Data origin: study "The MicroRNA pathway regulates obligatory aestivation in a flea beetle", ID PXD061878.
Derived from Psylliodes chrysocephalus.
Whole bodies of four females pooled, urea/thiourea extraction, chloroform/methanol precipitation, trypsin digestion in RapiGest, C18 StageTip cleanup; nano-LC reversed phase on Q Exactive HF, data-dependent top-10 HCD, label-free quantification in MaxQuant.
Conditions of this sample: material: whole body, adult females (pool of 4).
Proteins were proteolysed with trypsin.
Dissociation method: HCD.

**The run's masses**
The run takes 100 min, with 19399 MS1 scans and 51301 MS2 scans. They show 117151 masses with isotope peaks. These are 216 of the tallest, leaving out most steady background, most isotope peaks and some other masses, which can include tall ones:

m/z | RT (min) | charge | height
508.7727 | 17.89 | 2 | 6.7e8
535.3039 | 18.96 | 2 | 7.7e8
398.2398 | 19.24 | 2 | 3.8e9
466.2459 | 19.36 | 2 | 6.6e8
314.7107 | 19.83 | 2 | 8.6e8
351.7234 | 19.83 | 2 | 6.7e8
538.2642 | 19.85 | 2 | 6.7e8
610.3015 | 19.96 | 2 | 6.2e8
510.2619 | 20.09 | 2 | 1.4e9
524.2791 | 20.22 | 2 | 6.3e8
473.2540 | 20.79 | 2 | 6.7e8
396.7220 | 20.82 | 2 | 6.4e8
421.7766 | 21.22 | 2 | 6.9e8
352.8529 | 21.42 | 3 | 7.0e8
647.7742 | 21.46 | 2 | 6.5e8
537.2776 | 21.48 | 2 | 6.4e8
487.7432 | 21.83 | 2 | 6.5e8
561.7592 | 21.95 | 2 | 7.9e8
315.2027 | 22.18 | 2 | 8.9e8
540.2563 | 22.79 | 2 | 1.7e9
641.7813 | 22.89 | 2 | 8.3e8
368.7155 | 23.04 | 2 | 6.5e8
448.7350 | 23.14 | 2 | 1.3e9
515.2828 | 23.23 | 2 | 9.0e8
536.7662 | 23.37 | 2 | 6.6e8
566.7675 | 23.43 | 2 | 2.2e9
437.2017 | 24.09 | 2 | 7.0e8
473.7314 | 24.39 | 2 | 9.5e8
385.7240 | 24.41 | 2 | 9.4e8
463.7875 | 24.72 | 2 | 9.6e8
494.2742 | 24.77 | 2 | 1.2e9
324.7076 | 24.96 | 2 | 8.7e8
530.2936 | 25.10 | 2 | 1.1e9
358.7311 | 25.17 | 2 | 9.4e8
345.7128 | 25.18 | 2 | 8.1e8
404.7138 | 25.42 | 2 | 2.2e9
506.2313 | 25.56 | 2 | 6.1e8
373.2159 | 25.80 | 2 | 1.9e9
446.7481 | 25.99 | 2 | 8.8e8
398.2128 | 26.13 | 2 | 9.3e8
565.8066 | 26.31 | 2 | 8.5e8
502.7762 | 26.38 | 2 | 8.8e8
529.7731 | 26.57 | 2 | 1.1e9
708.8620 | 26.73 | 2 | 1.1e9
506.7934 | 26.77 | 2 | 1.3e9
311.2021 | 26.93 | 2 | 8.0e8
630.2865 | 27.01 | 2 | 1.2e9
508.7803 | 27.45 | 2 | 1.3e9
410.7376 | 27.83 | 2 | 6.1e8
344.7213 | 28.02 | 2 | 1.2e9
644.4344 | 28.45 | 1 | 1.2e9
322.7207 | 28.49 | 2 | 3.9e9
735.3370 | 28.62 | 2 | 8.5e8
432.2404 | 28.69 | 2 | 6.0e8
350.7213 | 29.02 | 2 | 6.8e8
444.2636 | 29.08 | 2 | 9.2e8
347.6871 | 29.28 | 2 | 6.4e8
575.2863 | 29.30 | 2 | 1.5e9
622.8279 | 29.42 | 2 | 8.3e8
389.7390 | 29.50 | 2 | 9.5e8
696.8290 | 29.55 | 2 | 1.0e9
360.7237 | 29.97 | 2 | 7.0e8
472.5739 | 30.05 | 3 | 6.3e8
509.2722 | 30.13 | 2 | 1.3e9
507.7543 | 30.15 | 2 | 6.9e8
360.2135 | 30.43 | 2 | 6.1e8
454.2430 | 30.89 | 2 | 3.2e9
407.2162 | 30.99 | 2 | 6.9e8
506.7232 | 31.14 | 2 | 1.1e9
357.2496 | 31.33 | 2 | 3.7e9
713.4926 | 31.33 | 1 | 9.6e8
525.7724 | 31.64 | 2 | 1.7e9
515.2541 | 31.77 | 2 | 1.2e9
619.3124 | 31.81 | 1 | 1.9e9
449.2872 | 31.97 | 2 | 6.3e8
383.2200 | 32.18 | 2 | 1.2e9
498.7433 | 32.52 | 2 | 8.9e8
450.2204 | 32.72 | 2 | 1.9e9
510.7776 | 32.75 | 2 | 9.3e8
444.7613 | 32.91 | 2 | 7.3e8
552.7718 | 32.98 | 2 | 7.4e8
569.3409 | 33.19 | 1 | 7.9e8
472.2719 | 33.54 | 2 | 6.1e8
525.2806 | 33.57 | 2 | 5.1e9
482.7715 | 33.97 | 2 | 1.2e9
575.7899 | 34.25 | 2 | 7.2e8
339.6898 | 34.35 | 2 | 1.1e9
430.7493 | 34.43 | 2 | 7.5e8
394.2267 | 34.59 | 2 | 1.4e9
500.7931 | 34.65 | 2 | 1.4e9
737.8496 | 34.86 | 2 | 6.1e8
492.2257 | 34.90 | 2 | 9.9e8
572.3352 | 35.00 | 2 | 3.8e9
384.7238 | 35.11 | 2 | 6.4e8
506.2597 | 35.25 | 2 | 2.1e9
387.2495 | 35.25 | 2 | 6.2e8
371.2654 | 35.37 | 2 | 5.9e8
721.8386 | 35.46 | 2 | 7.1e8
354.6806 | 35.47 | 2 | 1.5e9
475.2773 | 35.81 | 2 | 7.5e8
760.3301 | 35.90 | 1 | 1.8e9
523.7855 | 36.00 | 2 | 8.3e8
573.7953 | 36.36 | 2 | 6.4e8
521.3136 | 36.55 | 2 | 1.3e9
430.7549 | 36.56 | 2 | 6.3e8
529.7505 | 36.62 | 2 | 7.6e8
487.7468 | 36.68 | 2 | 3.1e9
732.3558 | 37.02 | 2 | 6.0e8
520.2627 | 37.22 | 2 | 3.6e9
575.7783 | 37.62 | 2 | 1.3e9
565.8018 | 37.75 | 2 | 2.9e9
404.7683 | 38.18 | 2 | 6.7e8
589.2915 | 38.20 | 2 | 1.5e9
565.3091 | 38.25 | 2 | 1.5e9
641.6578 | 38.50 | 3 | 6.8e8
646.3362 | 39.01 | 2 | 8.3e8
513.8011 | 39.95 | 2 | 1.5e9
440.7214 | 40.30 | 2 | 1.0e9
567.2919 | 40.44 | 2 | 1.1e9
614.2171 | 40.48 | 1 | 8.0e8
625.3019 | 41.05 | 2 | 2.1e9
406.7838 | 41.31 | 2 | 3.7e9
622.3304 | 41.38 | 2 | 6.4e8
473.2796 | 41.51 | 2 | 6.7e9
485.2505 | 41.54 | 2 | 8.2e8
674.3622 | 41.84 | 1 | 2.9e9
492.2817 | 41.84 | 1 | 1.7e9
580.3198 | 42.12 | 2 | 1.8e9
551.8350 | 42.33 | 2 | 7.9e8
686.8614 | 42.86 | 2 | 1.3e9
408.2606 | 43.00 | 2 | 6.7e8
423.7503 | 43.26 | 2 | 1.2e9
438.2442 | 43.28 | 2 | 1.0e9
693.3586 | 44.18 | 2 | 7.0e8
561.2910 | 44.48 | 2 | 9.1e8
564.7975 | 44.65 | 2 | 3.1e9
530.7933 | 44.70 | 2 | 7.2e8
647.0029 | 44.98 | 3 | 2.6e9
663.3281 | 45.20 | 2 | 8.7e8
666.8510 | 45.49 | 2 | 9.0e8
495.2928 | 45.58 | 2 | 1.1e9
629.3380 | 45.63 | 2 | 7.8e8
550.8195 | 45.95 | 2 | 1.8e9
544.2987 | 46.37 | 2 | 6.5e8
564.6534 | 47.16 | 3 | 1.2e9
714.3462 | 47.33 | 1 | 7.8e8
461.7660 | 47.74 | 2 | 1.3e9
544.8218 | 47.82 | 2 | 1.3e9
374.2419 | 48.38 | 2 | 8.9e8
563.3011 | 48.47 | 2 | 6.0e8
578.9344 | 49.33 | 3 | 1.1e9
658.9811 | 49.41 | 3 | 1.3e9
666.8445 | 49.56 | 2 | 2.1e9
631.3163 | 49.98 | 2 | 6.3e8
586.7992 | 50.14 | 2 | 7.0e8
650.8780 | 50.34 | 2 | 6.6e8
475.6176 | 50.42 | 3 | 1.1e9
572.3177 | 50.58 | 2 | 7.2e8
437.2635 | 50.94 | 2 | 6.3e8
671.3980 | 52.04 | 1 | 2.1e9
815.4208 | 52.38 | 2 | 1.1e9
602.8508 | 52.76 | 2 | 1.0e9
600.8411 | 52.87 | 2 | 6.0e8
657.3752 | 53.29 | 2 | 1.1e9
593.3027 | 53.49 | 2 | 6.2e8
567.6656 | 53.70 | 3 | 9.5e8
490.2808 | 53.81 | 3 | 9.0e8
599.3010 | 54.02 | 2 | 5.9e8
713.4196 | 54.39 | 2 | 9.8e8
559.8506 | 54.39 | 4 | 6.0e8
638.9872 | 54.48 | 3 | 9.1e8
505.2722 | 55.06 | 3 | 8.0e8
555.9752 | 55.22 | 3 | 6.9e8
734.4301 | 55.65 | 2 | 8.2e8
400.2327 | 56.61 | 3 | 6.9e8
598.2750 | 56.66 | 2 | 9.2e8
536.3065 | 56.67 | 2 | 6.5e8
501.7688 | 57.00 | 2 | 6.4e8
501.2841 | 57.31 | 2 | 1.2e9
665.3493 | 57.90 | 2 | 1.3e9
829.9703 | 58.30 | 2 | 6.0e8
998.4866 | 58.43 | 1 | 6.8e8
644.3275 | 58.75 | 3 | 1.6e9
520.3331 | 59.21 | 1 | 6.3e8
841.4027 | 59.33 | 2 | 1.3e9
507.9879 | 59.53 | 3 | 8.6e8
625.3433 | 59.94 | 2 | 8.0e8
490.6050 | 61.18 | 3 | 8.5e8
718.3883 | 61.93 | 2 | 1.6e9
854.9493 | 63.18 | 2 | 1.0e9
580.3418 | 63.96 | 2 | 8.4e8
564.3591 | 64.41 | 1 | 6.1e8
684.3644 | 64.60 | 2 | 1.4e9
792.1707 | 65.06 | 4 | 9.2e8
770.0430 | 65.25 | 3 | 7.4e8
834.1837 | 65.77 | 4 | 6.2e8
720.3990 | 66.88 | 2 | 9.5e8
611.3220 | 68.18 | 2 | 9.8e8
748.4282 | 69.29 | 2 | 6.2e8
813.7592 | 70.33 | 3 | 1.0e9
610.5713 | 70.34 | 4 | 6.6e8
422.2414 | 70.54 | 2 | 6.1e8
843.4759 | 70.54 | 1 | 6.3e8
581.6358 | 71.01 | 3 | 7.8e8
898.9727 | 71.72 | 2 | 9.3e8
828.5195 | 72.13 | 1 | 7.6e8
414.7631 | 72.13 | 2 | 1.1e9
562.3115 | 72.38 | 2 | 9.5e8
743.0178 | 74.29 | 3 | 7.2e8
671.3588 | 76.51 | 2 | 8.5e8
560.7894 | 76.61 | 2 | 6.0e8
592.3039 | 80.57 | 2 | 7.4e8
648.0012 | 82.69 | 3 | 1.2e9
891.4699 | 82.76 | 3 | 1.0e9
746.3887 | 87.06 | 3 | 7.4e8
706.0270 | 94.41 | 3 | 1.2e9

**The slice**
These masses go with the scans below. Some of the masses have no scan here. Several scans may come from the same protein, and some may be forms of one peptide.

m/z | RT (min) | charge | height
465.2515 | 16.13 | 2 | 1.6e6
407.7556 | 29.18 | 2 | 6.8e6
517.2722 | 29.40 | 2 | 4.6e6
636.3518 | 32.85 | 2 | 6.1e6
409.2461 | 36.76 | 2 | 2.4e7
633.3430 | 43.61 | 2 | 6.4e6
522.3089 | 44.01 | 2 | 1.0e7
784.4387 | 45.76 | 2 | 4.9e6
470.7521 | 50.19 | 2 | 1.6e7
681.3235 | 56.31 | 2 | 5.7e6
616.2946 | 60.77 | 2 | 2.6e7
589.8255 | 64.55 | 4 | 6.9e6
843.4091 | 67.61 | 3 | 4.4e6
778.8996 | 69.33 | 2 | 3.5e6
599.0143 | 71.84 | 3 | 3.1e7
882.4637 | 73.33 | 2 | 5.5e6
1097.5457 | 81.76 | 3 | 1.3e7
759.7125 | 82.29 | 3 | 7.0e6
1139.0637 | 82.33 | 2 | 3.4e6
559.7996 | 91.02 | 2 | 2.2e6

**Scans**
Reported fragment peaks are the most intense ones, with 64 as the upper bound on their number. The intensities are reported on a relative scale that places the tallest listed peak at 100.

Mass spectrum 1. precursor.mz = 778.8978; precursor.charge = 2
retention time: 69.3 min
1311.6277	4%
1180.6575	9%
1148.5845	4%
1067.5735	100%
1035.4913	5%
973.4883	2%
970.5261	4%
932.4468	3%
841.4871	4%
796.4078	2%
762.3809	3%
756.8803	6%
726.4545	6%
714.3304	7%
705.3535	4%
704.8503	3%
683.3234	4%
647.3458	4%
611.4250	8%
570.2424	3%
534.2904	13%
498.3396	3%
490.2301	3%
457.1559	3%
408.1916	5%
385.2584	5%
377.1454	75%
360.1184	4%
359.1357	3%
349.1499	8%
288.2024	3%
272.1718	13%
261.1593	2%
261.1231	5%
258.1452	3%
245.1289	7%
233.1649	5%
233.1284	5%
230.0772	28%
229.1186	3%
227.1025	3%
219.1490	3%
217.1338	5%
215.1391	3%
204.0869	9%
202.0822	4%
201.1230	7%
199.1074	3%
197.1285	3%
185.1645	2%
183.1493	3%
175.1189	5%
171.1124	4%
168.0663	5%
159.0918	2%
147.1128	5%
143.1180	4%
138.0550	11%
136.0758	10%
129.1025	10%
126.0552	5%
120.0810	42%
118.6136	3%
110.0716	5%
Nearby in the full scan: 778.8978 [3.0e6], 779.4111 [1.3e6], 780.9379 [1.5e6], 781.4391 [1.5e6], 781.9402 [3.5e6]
What it could be:
1. NDFLPEDDIIIPR - 90%
Matched peaks: 120.0810 = immonium F, 175.1189 = y1, 199.1074 = internal-PE-CO, 201.1230 = internal-DI-CO, 202.0822 = a2, 227.1025 = internal-PE, 229.1186 = internal-DI, 230.0772 = b2, 233.1649 = internal-FL-CO, 261.1593 = internal-FL, 272.1718 = y2, 349.1499 = a3, 359.1357 = b3-H2O, 360.1184 = b3-NH3, 377.1454 = b3, 385.2584 = y3, 457.1559 = internal-PEDD, 490.2301 = b4, 498.3396 = y4, 534.2904 = y9++, 570.2424 = internal-PEDDI, 611.4250 = y5, 683.3234 = internal-PEDDII, 726.4545 = y6, 970.5261 = y8, 1067.5735 = y9, 1180.6575 = y10

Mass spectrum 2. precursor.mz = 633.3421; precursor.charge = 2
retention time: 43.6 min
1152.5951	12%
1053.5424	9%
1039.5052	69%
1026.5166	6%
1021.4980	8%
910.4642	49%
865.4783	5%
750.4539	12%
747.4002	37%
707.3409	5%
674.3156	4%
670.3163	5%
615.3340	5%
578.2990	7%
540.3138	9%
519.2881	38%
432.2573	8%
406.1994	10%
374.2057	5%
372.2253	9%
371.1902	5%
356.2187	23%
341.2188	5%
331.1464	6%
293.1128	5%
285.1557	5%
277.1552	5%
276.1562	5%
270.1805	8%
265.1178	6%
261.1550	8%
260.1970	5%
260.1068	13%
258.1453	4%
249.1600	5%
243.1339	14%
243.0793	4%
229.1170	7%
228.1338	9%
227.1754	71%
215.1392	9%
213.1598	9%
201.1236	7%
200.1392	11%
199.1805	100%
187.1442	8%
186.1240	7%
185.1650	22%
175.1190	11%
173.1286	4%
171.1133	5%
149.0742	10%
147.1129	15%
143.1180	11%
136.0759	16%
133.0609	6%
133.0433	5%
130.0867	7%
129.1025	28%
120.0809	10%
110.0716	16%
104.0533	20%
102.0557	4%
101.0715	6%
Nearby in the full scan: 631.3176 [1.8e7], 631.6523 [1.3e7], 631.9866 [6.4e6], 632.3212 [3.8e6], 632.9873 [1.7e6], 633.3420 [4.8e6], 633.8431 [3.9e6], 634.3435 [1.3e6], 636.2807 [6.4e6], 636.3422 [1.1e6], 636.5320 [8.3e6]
What it could be:
1. ILEYLDSGTVR - 99%
Matched peaks: 102.0557 = immonium E, 136.0759 = immonium Y, 173.1286 = internal-TV-CO, 175.1190 = y1, 199.1805 = a2, 201.1236 = internal-TV, 215.1392 = internal-LE-CO, 227.1754 = b2, 229.1170 = internal-LD, 243.1339 = internal-LE, 249.1600 = internal-YL-CO, 258.1453 = internal-GTV, 265.1178 = internal-EY-CO, 277.1552 = internal-YL, 293.1128 = internal-EY, 356.2187 = b3, 374.2057 = y7++, 406.1994 = internal-LEY, 432.2573 = y4, 519.2881 = b4, 747.4002 = b6, 910.4642 = y8, 1021.4980 = y9-H2O, 1039.5052 = y9, 1152.5951 = y10

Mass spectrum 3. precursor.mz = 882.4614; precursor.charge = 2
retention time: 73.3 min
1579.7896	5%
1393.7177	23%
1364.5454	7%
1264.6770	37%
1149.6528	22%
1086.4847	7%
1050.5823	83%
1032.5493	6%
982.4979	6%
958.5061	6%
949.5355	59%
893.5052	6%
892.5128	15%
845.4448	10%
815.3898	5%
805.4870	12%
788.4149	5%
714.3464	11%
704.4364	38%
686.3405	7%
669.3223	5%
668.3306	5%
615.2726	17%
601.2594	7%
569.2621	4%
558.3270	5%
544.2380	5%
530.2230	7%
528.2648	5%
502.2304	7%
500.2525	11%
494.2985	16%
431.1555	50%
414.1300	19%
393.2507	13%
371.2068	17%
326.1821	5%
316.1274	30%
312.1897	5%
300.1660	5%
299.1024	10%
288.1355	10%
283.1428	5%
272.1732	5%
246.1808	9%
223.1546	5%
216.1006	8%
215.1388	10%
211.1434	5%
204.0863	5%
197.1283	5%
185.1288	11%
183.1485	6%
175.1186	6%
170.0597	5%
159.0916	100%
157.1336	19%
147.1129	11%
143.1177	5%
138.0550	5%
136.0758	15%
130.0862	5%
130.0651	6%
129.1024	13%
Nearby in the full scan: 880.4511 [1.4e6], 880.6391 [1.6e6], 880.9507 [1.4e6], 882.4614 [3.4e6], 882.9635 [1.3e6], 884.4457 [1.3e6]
What it could be:
1. AIWEDVTGSTPLTFVK - 99%
Matched peaks: 129.1024 = y1-H2O, 130.0862 = y1-NH3, 147.1129 = y1, 157.1336 = a2, 159.0916 = immonium W, 183.1485 = internal-PL-CO, 185.1288 = b2, 197.1283 = internal-LT-H2O, 211.1434 = internal-PL, 215.1388 = internal-LT, 246.1808 = y2, 288.1355 = internal-WE-CO, 312.1897 = internal-TPL, 316.1274 = internal-WE, 371.2068 = b3, 393.2507 = y3, 431.1555 = internal-WED, 494.2985 = y4, 500.2525 = b4, 530.2230 = internal-WEDV, 544.2380 = internal-IWED, 558.3270 = internal-PLTFV, 615.2726 = b5, 704.4364 = y6, 714.3464 = b6, 805.4870 = y7, 815.3898 = b7, 892.5128 = y8, 949.5355 = y9, 1050.5823 = y10, 1149.6528 = y11, 1264.6770 = y12, 1393.7177 = y13, 1579.7896 = y14

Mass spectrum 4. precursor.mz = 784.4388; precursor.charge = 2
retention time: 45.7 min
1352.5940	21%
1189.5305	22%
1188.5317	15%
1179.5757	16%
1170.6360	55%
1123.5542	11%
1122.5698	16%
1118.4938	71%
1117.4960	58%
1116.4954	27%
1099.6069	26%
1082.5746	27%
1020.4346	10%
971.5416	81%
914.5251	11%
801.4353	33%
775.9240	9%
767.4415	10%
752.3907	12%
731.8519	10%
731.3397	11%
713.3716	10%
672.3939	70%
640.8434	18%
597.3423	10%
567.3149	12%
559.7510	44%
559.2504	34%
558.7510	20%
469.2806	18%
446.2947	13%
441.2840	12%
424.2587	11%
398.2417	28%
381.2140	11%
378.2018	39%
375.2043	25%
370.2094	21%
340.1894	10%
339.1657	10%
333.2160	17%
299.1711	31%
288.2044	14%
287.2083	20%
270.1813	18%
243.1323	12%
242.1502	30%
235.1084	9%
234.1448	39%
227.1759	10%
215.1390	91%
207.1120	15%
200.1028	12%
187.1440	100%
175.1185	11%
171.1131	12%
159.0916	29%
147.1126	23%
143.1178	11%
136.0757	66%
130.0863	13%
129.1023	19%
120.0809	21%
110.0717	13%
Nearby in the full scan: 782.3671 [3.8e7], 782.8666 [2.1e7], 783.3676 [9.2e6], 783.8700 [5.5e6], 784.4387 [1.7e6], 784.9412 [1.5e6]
What it could be:
1. VGLQAQGIEPELVSK - 99%
Matched peaks: 129.1023 = a2, 130.0863 = y1-NH3, 147.1126 = y1, 234.1448 = y2, 270.1813 = b3, 299.1711 = internal-GLQ, 333.2160 = y3, 340.1894 = internal-IEP, 370.2094 = internal-GLQA, 381.2140 = b4-NH3, 398.2417 = b4, 441.2840 = a5, 446.2947 = y4, 469.2806 = b5, 597.3423 = b6, 640.8434 = y12-H2O++, 672.3939 = y6, 767.4415 = b8, 775.9240 = precursor-NH3++, 801.4353 = y7, 914.5251 = y8, 971.5416 = y9, 1082.5746 = y10-NH3, 1099.6069 = y10, 1122.5698 = b11, 1170.6360 = y11

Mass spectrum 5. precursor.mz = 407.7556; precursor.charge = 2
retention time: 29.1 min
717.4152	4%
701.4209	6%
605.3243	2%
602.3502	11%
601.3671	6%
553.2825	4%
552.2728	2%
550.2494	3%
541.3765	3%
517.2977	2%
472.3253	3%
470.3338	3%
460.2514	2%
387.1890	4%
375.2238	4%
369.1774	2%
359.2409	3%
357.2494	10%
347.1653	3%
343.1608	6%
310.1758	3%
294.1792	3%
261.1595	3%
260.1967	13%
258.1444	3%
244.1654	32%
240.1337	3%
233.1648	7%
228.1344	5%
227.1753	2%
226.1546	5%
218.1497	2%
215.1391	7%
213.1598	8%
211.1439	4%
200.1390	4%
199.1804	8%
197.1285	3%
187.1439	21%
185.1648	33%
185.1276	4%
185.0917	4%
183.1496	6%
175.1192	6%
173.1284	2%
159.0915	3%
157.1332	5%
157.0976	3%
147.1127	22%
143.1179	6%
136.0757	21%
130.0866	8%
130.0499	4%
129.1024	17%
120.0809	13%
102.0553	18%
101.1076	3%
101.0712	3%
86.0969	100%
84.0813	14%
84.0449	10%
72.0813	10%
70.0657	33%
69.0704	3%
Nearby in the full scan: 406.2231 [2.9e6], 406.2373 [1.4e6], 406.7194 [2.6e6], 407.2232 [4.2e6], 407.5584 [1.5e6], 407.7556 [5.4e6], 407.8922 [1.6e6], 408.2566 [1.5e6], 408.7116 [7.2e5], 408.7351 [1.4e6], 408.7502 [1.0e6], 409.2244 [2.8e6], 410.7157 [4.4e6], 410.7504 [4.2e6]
What it could be:
1. IVNIDIK - 85%
2. something else - 15%
Matched peaks: 72.0813 = immonium V, 84.0813 = immonium K-NH3, 86.0969 = immonium L/I, 101.1076 = immonium K, 129.1024 = y1-H2O, 130.0866 = y1-NH3, 147.1127 = y1, 185.1648 = a2, 213.1598 = b2, 260.1967 = y2, 310.1758 = b3-NH3, 343.1608 = internal-NID, 375.2238 = y3, 602.3502 = y5, 701.4209 = y6

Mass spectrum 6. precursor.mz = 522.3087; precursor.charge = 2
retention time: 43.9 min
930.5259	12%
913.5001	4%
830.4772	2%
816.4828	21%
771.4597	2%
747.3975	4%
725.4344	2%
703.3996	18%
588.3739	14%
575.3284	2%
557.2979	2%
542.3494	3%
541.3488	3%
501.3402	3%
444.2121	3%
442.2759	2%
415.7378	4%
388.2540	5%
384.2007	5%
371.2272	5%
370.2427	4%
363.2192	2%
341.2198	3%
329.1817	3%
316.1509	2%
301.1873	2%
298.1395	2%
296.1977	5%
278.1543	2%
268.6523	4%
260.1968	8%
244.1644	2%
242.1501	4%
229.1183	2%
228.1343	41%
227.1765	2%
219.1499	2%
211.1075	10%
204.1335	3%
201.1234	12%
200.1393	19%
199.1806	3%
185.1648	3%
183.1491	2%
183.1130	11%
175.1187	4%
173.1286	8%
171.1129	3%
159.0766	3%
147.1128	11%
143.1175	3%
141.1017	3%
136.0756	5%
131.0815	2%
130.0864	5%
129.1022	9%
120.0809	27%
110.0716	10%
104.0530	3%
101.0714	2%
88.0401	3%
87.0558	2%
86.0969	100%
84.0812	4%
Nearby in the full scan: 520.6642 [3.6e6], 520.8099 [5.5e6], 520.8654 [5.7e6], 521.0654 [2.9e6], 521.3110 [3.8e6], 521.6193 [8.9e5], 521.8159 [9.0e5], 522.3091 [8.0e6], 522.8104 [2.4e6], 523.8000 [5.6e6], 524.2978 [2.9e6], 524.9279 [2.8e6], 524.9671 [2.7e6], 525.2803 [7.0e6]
What it could be:
1. INLDSIQLK - 99%
Matched peaks: 84.0812 = immonium K-NH3, 86.0969 = immonium L/I, 87.0558 = immonium N, 88.0401 = immonium D, 101.0714 = immonium Q, 129.1022 = y1-H2O, 130.0864 = y1-NH3, 147.1128 = y1, 173.1286 = internal-SI-CO, 183.1130 = internal-SI-H2O, 200.1393 = a2, 201.1234 = internal-SI, 211.1075 = b2-NH3, 228.1343 = b2, 229.1183 = internal-LD, 242.1501 = internal-IQ, 260.1968 = y2, 298.1395 = internal-LDS-H2O, 316.1509 = internal-LDS, 329.1817 = internal-SIQ, 341.2198 = b3, 370.2427 = y3-H2O, 371.2272 = y3-NH3, 388.2540 = y3, 444.2121 = internal-DSIQ, 501.3402 = y4, 588.3739 = y5, 703.3996 = y6, 816.4828 = y7, 913.5001 = y8-NH3, 930.5259 = y8

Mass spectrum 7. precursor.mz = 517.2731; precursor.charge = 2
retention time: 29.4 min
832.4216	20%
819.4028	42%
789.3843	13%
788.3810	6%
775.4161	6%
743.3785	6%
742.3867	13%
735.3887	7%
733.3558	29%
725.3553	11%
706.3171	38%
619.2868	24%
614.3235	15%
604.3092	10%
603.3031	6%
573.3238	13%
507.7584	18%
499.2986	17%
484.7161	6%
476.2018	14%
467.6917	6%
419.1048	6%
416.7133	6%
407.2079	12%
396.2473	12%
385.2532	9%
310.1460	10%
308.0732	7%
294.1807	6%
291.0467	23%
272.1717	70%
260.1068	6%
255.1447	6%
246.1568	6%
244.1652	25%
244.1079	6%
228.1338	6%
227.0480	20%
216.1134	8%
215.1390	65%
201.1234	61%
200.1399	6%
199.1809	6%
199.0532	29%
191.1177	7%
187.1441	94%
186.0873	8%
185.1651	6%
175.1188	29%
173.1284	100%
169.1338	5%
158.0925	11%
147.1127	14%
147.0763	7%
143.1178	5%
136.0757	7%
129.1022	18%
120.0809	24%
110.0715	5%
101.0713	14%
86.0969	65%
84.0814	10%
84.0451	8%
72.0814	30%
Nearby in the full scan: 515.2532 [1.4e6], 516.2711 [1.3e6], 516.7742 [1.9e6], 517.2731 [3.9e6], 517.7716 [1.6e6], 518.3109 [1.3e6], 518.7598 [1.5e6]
What it could be:
1. TLISPDTMR - 98%
Matched peaks: 86.0969 = immonium L/I, 158.0925 = y1-NH3, 175.1188 = y1, 187.1441 = a2, 215.1390 = b2, 310.1460 = y5++, 407.2079 = y3, 619.2868 = y5, 706.3171 = y6, 819.4028 = y7

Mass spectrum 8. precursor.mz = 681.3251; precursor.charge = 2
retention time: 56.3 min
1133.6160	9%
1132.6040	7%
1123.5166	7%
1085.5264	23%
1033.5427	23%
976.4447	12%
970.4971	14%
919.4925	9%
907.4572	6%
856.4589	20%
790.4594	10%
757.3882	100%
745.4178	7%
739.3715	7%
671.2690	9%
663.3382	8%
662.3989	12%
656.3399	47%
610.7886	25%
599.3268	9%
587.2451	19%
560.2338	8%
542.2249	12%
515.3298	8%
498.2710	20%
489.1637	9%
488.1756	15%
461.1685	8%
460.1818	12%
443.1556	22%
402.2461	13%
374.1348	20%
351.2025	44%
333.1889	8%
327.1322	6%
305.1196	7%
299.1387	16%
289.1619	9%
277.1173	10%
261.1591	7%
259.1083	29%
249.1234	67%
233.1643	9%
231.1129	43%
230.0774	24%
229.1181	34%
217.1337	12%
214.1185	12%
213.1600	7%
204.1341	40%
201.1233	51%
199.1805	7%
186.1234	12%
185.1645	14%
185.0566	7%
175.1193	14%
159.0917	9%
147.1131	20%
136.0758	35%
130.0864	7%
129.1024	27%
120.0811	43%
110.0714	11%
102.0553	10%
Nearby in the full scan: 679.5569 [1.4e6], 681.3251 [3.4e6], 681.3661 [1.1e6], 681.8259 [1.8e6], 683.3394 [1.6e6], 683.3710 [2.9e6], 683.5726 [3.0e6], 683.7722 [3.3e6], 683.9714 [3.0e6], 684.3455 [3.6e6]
What it could be:
1. EFDNVTGTFFGK - 99%
Matched peaks: 102.0553 = a1, 120.0811 = immonium F, 129.1024 = y1-H2O, 130.0864 = y1-NH3, 147.1131 = y1, 186.1234 = y2-H2O, 201.1233 = internal-VT, 204.1341 = y2, 214.1185 = internal-NV, 230.0774 = internal-DN, 249.1234 = a2, 259.1083 = b2-H2O, 277.1173 = b2, 351.2025 = y3, 374.1348 = b3-H2O, 488.1756 = b4-H2O, 489.1637 = b4-NH3, 498.2710 = y4, 587.2451 = b5-H2O, 656.3399 = y6, 739.3715 = y7-H2O, 757.3882 = y7, 856.4589 = y8, 970.4971 = y9, 1085.5264 = y10

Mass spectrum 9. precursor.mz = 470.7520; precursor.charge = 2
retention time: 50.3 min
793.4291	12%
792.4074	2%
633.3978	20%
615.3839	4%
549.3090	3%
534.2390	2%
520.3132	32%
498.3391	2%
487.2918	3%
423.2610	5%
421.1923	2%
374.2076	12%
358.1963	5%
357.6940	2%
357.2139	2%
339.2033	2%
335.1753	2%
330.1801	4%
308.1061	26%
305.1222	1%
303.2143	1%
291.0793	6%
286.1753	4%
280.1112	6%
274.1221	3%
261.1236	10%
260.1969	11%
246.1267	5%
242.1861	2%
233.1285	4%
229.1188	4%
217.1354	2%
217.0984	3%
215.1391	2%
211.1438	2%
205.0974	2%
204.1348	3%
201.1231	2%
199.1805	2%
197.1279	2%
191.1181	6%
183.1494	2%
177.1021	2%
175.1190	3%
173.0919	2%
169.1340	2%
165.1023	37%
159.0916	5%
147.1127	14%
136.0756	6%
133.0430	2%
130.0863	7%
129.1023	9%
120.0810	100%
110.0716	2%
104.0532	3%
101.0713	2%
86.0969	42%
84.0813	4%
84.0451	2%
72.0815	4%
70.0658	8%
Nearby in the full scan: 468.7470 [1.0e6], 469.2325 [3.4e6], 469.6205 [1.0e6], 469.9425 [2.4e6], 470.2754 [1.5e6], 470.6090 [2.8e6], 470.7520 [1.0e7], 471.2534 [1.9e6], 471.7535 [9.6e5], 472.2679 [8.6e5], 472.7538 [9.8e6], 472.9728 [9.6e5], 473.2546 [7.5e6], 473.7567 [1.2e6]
What it could be:
1. FC(cam)LPYLK - 99%
Matched peaks: 70.0658 = immonium P, 84.0813 = immonium K-NH3, 86.0969 = immonium L/I, 120.0810 = immonium F, 129.1023 = y1-H2O, 130.0863 = y1-NH3, 133.0430 = immonium C(cam), 136.0756 = immonium Y, 147.1127 = y1, 183.1494 = internal-LP-CO, 211.1438 = internal-LP, 233.1285 = internal-PY-CO, 242.1861 = y2-H2O, 246.1267 = internal-C(cam)L-CO, 260.1969 = y2, 261.1236 = internal-PY, 274.1221 = internal-C(cam)L, 280.1112 = a2, 308.1061 = b2, 374.2076 = internal-LPY, 421.1923 = b3, 423.2610 = y3, 487.2918 = internal-LPYL, 520.3132 = y4, 534.2390 = internal-C(cam)LPY, 633.3978 = y5, 793.4291 = y6

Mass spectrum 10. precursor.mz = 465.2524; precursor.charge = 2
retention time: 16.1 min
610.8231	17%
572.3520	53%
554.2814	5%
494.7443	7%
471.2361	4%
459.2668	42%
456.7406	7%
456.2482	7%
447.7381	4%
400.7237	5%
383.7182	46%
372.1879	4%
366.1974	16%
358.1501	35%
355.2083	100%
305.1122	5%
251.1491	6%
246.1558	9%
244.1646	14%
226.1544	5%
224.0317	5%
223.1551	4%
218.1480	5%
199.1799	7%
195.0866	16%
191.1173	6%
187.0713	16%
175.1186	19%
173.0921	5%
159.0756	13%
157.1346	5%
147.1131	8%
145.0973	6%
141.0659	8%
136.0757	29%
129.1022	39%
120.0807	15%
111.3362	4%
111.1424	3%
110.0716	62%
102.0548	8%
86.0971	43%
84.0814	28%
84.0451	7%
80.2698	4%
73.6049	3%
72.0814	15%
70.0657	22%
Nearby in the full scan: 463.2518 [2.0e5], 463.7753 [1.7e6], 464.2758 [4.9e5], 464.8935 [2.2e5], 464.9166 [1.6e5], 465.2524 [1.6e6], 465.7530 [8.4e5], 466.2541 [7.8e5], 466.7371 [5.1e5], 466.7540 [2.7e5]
What it could be:
1. YGHLNVAR - 99%
Matched peaks: 72.0814 = immonium V, 86.0971 = immonium L/I, 110.0716 = immonium H, 136.0757 = immonium Y, 175.1186 = y1, 195.0866 = internal-GH, 223.1551 = internal-HL-CO, 246.1558 = y2, 251.1491 = internal-HL, 355.2083 = y6++, 358.1501 = b3, 383.7182 = y7++, 456.2482 = precursor-H2O++, 456.7406 = precursor-NH3++, 459.2668 = y4, 471.2361 = b4, 572.3520 = y5

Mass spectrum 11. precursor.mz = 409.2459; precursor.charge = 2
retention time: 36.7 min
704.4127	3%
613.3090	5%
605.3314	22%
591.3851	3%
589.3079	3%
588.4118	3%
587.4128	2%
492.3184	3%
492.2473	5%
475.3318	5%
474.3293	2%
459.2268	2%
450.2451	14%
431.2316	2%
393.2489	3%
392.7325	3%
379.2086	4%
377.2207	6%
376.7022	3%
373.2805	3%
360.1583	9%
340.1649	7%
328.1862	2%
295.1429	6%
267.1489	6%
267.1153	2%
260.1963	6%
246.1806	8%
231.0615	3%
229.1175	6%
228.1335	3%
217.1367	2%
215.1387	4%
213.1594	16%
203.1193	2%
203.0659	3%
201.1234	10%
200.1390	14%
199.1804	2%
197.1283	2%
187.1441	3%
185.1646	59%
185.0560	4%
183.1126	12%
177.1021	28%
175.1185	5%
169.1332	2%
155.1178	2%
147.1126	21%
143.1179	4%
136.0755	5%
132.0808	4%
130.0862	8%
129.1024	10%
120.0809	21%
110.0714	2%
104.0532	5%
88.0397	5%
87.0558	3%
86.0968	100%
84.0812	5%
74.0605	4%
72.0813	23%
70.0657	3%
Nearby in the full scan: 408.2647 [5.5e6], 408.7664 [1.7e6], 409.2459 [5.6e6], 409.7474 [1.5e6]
What it could be:
1. LVIDMVK - 99%
Matched peaks: 72.0813 = immonium V, 84.0812 = immonium K-NH3, 86.0968 = immonium L/I, 88.0397 = immonium D, 104.0532 = immonium M, 129.1024 = y1-H2O, 130.0862 = y1-NH3, 147.1126 = y1, 185.1646 = a2, 201.1234 = internal-ID-CO, 213.1594 = b2, 229.1175 = internal-ID, 246.1806 = y2, 328.1862 = internal-VID, 360.1583 = internal-IDM, 377.2207 = y3, 459.2268 = internal-VIDM, 492.2473 = y4, 605.3314 = y5

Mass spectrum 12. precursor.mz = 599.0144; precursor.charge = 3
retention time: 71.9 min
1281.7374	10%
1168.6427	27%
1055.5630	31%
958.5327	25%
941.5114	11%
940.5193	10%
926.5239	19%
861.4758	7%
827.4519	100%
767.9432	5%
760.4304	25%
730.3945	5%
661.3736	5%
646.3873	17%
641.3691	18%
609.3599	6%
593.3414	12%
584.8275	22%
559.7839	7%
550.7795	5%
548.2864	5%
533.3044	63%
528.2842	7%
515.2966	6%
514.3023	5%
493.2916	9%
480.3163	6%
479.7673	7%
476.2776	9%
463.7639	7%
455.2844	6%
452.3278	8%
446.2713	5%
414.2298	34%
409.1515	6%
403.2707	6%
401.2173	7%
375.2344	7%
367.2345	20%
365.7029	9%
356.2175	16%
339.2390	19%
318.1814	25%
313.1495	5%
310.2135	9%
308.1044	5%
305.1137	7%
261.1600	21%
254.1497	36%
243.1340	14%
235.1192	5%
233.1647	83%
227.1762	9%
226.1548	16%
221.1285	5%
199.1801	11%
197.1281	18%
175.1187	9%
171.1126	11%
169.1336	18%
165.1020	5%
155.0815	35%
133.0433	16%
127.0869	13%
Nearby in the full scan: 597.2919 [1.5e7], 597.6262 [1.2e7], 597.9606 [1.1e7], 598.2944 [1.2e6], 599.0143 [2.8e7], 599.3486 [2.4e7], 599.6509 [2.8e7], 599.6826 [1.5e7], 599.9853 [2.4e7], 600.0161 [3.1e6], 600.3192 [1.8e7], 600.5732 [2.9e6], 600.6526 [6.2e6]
What it could be:
1. FLGPVIIEVPHFASLR - 99%
Matched peaks: 127.0869 = internal-GP-CO, 155.0815 = internal-GP, 169.1336 = internal-PV-CO, 175.1187 = y1, 197.1281 = internal-PV, 199.1801 = internal-II-CO, 227.1762 = internal-II, 233.1647 = a2, 235.1192 = internal-PH, 243.1340 = internal-IE, 254.1497 = internal-GPV, 261.1600 = b2, 310.2135 = internal-PVI, 318.1814 = b3, 356.2175 = internal-IIE, 365.7029 = y6++, 367.2345 = internal-LGPV, 375.2344 = y3, 414.2298 = y7++, 446.2713 = y4, 455.2844 = internal-VIIE, 463.7639 = y8++, 493.2916 = y13+++, 514.3023 = b5, 528.2842 = y9++, 584.8275 = y10++, 593.3414 = y5, 641.3691 = y11++, 730.3945 = y6, 767.9432 = y14++, 827.4519 = y7, 926.5239 = y8, 1055.5630 = y9, 1168.6427 = y10, 1281.7374 = y11
Probable co-eluting peptide: LGFLTFC(cam)PTNLGTTVR [z=3] - 171.1126 = b2, 533.3044 = y5, 646.3873 = y6, 760.4304 = y7, 861.4758 = y8, 958.5327 = y9

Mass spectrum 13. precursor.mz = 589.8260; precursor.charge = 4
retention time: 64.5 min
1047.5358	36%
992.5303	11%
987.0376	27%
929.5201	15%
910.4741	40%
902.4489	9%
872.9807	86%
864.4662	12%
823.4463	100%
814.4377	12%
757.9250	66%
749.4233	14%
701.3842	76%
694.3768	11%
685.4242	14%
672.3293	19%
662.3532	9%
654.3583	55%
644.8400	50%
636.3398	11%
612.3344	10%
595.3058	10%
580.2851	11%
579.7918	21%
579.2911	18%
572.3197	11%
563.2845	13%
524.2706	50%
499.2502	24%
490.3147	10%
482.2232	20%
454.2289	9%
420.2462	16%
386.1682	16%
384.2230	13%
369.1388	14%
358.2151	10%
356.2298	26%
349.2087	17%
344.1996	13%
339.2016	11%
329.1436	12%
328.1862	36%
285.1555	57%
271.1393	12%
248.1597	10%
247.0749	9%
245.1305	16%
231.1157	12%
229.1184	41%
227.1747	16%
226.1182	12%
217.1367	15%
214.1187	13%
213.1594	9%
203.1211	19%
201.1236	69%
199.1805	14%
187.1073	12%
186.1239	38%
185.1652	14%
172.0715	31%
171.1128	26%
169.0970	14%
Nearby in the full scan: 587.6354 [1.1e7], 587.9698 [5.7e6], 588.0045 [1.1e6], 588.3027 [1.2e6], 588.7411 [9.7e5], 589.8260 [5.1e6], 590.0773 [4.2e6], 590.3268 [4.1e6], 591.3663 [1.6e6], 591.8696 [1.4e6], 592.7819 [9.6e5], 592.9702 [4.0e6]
What it could be:
1. LGNVDIVMLLLQHGAQPHATTK - 99%
Matched peaks: 171.1128 = b2, 172.0715 = internal-GN, 185.1652 = internal-IV-CO, 186.1239 = internal-NV-CO, 199.1805 = internal-LL-CO, 201.1236 = internal-DI-CO, 203.1211 = internal-VM-CO, 213.1594 = internal-IV, 214.1187 = internal-NV, 217.1367 = internal-ML-CO, 226.1182 = internal-QP, 227.1747 = internal-LL, 229.1184 = internal-DI, 231.1157 = internal-VM, 245.1305 = internal-ML, 248.1597 = y2, 271.1393 = internal-GNV, 285.1555 = b3, 328.1862 = internal-VDI, 329.1436 = internal-NVD, 344.1996 = internal-IVM, 349.2087 = y3, 356.2298 = a4, 358.2151 = internal-MLL, 384.2230 = b4, 386.1682 = internal-GNVD, 420.2462 = y4, 482.2232 = b5-NH3, 499.2502 = b5, 524.2706 = y10++, 579.2911 = y11-H2O++, 579.7918 = y11-NH3++, 595.3058 = b6-NH3, 612.3344 = b6, 636.3398 = y6-H2O, 644.8400 = y12++, 654.3583 = y6, 694.3768 = b7-NH3, 701.3842 = y13++, 757.9250 = y14++, 814.4377 = y15-H2O++, 823.4463 = y15++, 864.4662 = y16-NH3++, 872.9807 = y16++, 910.4741 = y9, 929.5201 = y17++, 987.0376 = y18++, 1047.5358 = y10

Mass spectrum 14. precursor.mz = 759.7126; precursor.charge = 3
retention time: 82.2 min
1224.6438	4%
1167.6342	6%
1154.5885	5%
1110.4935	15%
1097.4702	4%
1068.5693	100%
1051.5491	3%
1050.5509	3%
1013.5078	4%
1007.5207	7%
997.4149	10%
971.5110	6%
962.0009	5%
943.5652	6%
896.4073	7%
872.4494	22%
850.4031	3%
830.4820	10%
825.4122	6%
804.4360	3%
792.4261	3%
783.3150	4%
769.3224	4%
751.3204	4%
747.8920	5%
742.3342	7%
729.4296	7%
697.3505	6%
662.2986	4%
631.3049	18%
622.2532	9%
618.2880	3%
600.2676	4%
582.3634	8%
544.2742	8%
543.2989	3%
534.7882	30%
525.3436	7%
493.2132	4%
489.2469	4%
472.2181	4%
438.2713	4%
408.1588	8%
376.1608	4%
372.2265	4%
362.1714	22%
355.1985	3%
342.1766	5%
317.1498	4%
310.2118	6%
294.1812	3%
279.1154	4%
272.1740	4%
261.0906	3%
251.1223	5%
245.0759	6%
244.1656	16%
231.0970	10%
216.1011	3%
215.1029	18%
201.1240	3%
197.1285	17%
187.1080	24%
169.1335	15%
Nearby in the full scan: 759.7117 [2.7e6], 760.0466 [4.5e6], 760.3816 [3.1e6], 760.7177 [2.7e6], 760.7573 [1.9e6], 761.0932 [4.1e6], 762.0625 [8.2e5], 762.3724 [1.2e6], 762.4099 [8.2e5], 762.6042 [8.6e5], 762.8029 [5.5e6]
What it could be:
1. DVFMEFGGNIVPVLQSGDQPK - 99%
Matched peaks: 169.1335 = internal-VP-CO, 187.1080 = a2, 197.1285 = internal-VP, 215.1029 = b2, 244.1656 = y2, 251.1223 = internal-FM-CO, 261.0906 = internal-ME, 279.1154 = internal-FM, 310.2118 = internal-IVP, 342.1766 = internal-GGNI, 355.1985 = y3-NH3, 362.1714 = b3, 372.2265 = y3, 376.1608 = internal-FGGN, 408.1588 = internal-FME, 438.2713 = internal-PVLQ, 493.2132 = b4, 534.7882 = y10++, 544.2742 = y5, 622.2532 = b5, 631.3049 = y6, 742.3342 = y7-NH3, 769.3224 = b6, 872.4494 = y8, 971.5110 = y9, 997.4149 = b9, 1050.5509 = y10-H2O, 1051.5491 = y10-NH3, 1068.5693 = y10, 1110.4935 = b10, 1167.6342 = y11

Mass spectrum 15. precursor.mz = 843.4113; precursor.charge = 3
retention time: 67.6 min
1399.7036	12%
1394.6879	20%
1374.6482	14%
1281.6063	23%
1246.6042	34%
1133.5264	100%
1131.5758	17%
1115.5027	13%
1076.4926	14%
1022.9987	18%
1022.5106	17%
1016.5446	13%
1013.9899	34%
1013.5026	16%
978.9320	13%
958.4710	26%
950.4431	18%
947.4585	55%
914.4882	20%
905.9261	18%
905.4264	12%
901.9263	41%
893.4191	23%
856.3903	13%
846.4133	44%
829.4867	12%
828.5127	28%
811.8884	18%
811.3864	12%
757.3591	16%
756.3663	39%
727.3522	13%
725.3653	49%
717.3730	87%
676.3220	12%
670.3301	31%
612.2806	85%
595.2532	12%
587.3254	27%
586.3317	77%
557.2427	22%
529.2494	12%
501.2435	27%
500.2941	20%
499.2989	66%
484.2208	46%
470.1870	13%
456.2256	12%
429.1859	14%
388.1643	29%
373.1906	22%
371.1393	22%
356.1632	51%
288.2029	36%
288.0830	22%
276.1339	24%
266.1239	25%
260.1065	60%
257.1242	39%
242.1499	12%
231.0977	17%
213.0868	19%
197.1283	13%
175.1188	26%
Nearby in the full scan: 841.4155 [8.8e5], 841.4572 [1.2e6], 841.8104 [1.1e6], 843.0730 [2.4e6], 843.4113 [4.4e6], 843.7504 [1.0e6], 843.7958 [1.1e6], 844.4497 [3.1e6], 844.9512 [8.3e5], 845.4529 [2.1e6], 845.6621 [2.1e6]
What it could be: none found

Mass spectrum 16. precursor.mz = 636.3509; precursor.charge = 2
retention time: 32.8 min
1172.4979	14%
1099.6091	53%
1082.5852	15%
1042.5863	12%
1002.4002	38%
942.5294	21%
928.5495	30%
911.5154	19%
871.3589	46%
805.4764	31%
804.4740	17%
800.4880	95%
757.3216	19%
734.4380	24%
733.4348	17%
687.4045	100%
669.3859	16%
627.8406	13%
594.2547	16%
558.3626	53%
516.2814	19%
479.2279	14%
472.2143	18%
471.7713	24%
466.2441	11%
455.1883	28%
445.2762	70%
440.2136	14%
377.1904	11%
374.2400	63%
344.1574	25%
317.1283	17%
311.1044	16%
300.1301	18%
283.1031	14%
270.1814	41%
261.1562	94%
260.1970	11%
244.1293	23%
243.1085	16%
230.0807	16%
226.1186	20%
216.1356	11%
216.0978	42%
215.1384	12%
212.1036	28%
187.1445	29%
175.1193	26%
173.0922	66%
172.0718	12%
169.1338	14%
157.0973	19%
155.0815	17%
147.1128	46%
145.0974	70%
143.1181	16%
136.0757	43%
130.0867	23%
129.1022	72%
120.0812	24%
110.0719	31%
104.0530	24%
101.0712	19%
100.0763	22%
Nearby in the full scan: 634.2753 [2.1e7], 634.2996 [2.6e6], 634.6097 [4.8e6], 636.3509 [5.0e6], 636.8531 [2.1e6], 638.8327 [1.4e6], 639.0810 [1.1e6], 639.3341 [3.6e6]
What it could be:
1. ATGNQLELALNK - 99%
Matched peaks: 101.0712 = immonium Q, 129.1022 = y1-H2O, 130.0867 = y1-NH3, 145.0974 = a2, 147.1128 = y1, 155.0815 = b2-H2O, 172.0718 = internal-GN, 173.0922 = b2, 212.1036 = b3-H2O, 243.1085 = internal-NQ, 244.1293 = y2-NH3, 261.1562 = y2, 300.1301 = internal-GNQ, 344.1574 = b4, 374.2400 = y3, 445.2762 = y4, 455.1883 = b5-NH3, 472.2143 = b5, 558.3626 = y5, 627.8406 = precursor-NH3++, 669.3859 = y6-H2O, 687.4045 = y6, 800.4880 = y7, 911.5154 = y8-NH3, 928.5495 = y8, 1042.5863 = y9, 1082.5852 = y10-NH3, 1099.6091 = y10

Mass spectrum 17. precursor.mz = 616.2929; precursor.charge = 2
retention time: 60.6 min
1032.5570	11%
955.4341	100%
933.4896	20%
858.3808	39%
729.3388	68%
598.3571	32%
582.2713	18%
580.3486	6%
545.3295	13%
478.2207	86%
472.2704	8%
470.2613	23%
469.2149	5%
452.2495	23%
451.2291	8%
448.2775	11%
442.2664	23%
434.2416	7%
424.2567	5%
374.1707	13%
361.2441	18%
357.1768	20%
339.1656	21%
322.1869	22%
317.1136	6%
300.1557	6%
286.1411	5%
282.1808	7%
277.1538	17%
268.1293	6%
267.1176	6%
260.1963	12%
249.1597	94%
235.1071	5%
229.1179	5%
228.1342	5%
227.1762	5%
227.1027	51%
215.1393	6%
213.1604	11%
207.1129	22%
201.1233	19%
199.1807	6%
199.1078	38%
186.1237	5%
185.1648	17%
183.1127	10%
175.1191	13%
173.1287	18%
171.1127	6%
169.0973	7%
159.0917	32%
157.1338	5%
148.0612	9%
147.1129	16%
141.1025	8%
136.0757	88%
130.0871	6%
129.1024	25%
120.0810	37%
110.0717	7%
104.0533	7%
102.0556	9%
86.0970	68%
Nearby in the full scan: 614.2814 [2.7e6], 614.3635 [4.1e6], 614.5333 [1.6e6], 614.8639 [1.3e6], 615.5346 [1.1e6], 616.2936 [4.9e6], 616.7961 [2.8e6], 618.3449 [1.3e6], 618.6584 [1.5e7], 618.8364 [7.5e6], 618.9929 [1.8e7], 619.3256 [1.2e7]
What it could be:
1. YLPEFMEFR - 99%
Matched peaks: 86.0970 = immonium L/I, 102.0556 = immonium E, 104.0533 = immonium M, 120.0810 = immonium F, 136.0757 = immonium Y, 175.1191 = y1, 199.1078 = internal-PE-CO, 227.1027 = internal-PE, 249.1597 = a2, 277.1538 = b2, 322.1869 = y2, 374.1707 = internal-PEF, 451.2291 = y3, 469.2149 = y7-H2O++, 478.2207 = y7++, 582.2713 = y4, 729.3388 = y5, 858.3808 = y6, 955.4341 = y7

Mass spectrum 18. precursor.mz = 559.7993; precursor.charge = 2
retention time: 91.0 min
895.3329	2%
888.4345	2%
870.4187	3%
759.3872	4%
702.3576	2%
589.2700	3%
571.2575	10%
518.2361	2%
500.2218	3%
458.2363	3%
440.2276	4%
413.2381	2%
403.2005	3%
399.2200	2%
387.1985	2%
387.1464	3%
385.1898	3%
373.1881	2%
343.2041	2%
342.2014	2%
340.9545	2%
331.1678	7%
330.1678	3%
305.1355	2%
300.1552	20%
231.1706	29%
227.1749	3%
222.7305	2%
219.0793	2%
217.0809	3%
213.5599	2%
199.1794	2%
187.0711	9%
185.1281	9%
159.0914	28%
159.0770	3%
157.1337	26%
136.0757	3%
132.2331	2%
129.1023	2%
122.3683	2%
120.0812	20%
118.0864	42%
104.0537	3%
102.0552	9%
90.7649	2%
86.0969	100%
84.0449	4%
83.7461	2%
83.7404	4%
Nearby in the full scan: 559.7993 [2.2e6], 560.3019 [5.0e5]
What it could be:
1. ALWSMLGELV - 99%
Matched peaks: 84.0449 = immonium E-H2O, 86.0969 = immonium L/I, 102.0552 = immonium E, 104.0537 = immonium M, 118.0864 = y1, 157.1337 = a2, 159.0770 = internal-GE-CO, 159.0914 = immonium W, 185.1281 = b2, 187.0711 = internal-GE, 219.0793 = internal-SM, 231.1706 = y2, 300.1552 = internal-LGE, 342.2014 = y3-H2O, 399.2200 = y4-H2O, 413.2381 = internal-LGEL, 440.2276 = b4-H2O, 458.2363 = b4, 589.2700 = b5, 702.3576 = b6, 759.3872 = b7, 870.4187 = b8-H2O, 888.4345 = b8

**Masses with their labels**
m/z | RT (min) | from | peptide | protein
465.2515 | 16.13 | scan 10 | YGHLNVAR | Ankyrin (A0A9P0G6T4)
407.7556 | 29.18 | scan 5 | IVNIDIK | Uncharacterized protein (A0A9P0DBY1)
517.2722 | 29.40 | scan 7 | TLISPDTMR | Ankyrin (A0A9P0G6T4)
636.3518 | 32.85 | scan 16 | ATGNQLELALNK | Ankyrin (A0A9P0G6T4)
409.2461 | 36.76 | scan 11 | LVIDMVK | Uroporphyrinogen decarboxylase (A0A9P0CQX9)
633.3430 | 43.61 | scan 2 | ILEYLDSGTVR | Ankyrin (A0A9P0G6T4)
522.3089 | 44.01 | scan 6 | INLDSIQLK | Ankyrin (A0A9P0G6T4)
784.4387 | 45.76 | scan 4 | VGLQAQGIEPELVSK | Ankyrin (A0A9P0G6T4)
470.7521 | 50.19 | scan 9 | FC(cam)LPYLK | Uroporphyrinogen decarboxylase (A0A9P0CQX9)
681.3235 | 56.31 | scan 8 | EFDNVTGTFFGK | Uncharacterized protein (A0A9P0DBY1)
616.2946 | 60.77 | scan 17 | YLPEFMEFR | Uroporphyrinogen decarboxylase (A0A9P0CQX9)
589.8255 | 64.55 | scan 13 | LGNVDIVMLLLQHGAQPHATTK | Ankyrin (A0A9P0G6T4)
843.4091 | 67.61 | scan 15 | unknown | -
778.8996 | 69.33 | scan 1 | NDFLPEDDIIIPR | Ankyrin (A0A9P0G6T4)
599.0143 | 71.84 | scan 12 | FLGPVIIEVPHFASLR | Ankyrin (A0A9P0G6T4)
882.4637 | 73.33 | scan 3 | AIWEDVTGSTPLTFVK | Ankyrin (A0A9P0G6T4)
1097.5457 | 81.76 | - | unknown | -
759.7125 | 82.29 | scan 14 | DVFMEFGGNIVPVLQSGDQPK | Ankyrin (A0A9P0G6T4)
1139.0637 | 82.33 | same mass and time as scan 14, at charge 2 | DVFMEFGGNIVPVLQSGDQPK | Ankyrin (A0A9P0G6T4)
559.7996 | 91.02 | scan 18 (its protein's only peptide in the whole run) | ALWSMLGELV | MMS19 nucleotide excision repair protein (A0A9P0GI09) (rests on one peptide)

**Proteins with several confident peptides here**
- Scans 1, 2, 3, 4, 6, 7, 10, 12, 13, 14 and 16: 11 peptides of Ankyrin (PSYICH_LOCUS1177, A0A9P0G6T4). These scans cover residues 29-39, 483-504, 549-556, 1024-1039, 1147-1161, 1225-1240, 1334-1354, 1504-1515, 1727-1739, 1749-1757 and 2051-2059 of its 2198 residues.
- Scans 5 and 8: 2 peptides of Uncharacterized protein (PSYICH_LOCUS14235, A0A9P0DBY1). These scans cover residues 71-77 and 286-297 of its 333 residues.
- Scans 9, 11 and 17: 3 peptides of Uroporphyrinogen decarboxylase (PSYICH_LOCUS4546, A0A9P0CQX9). These scans cover residues 37-45, 225-231 and 314-320 of its 356 residues.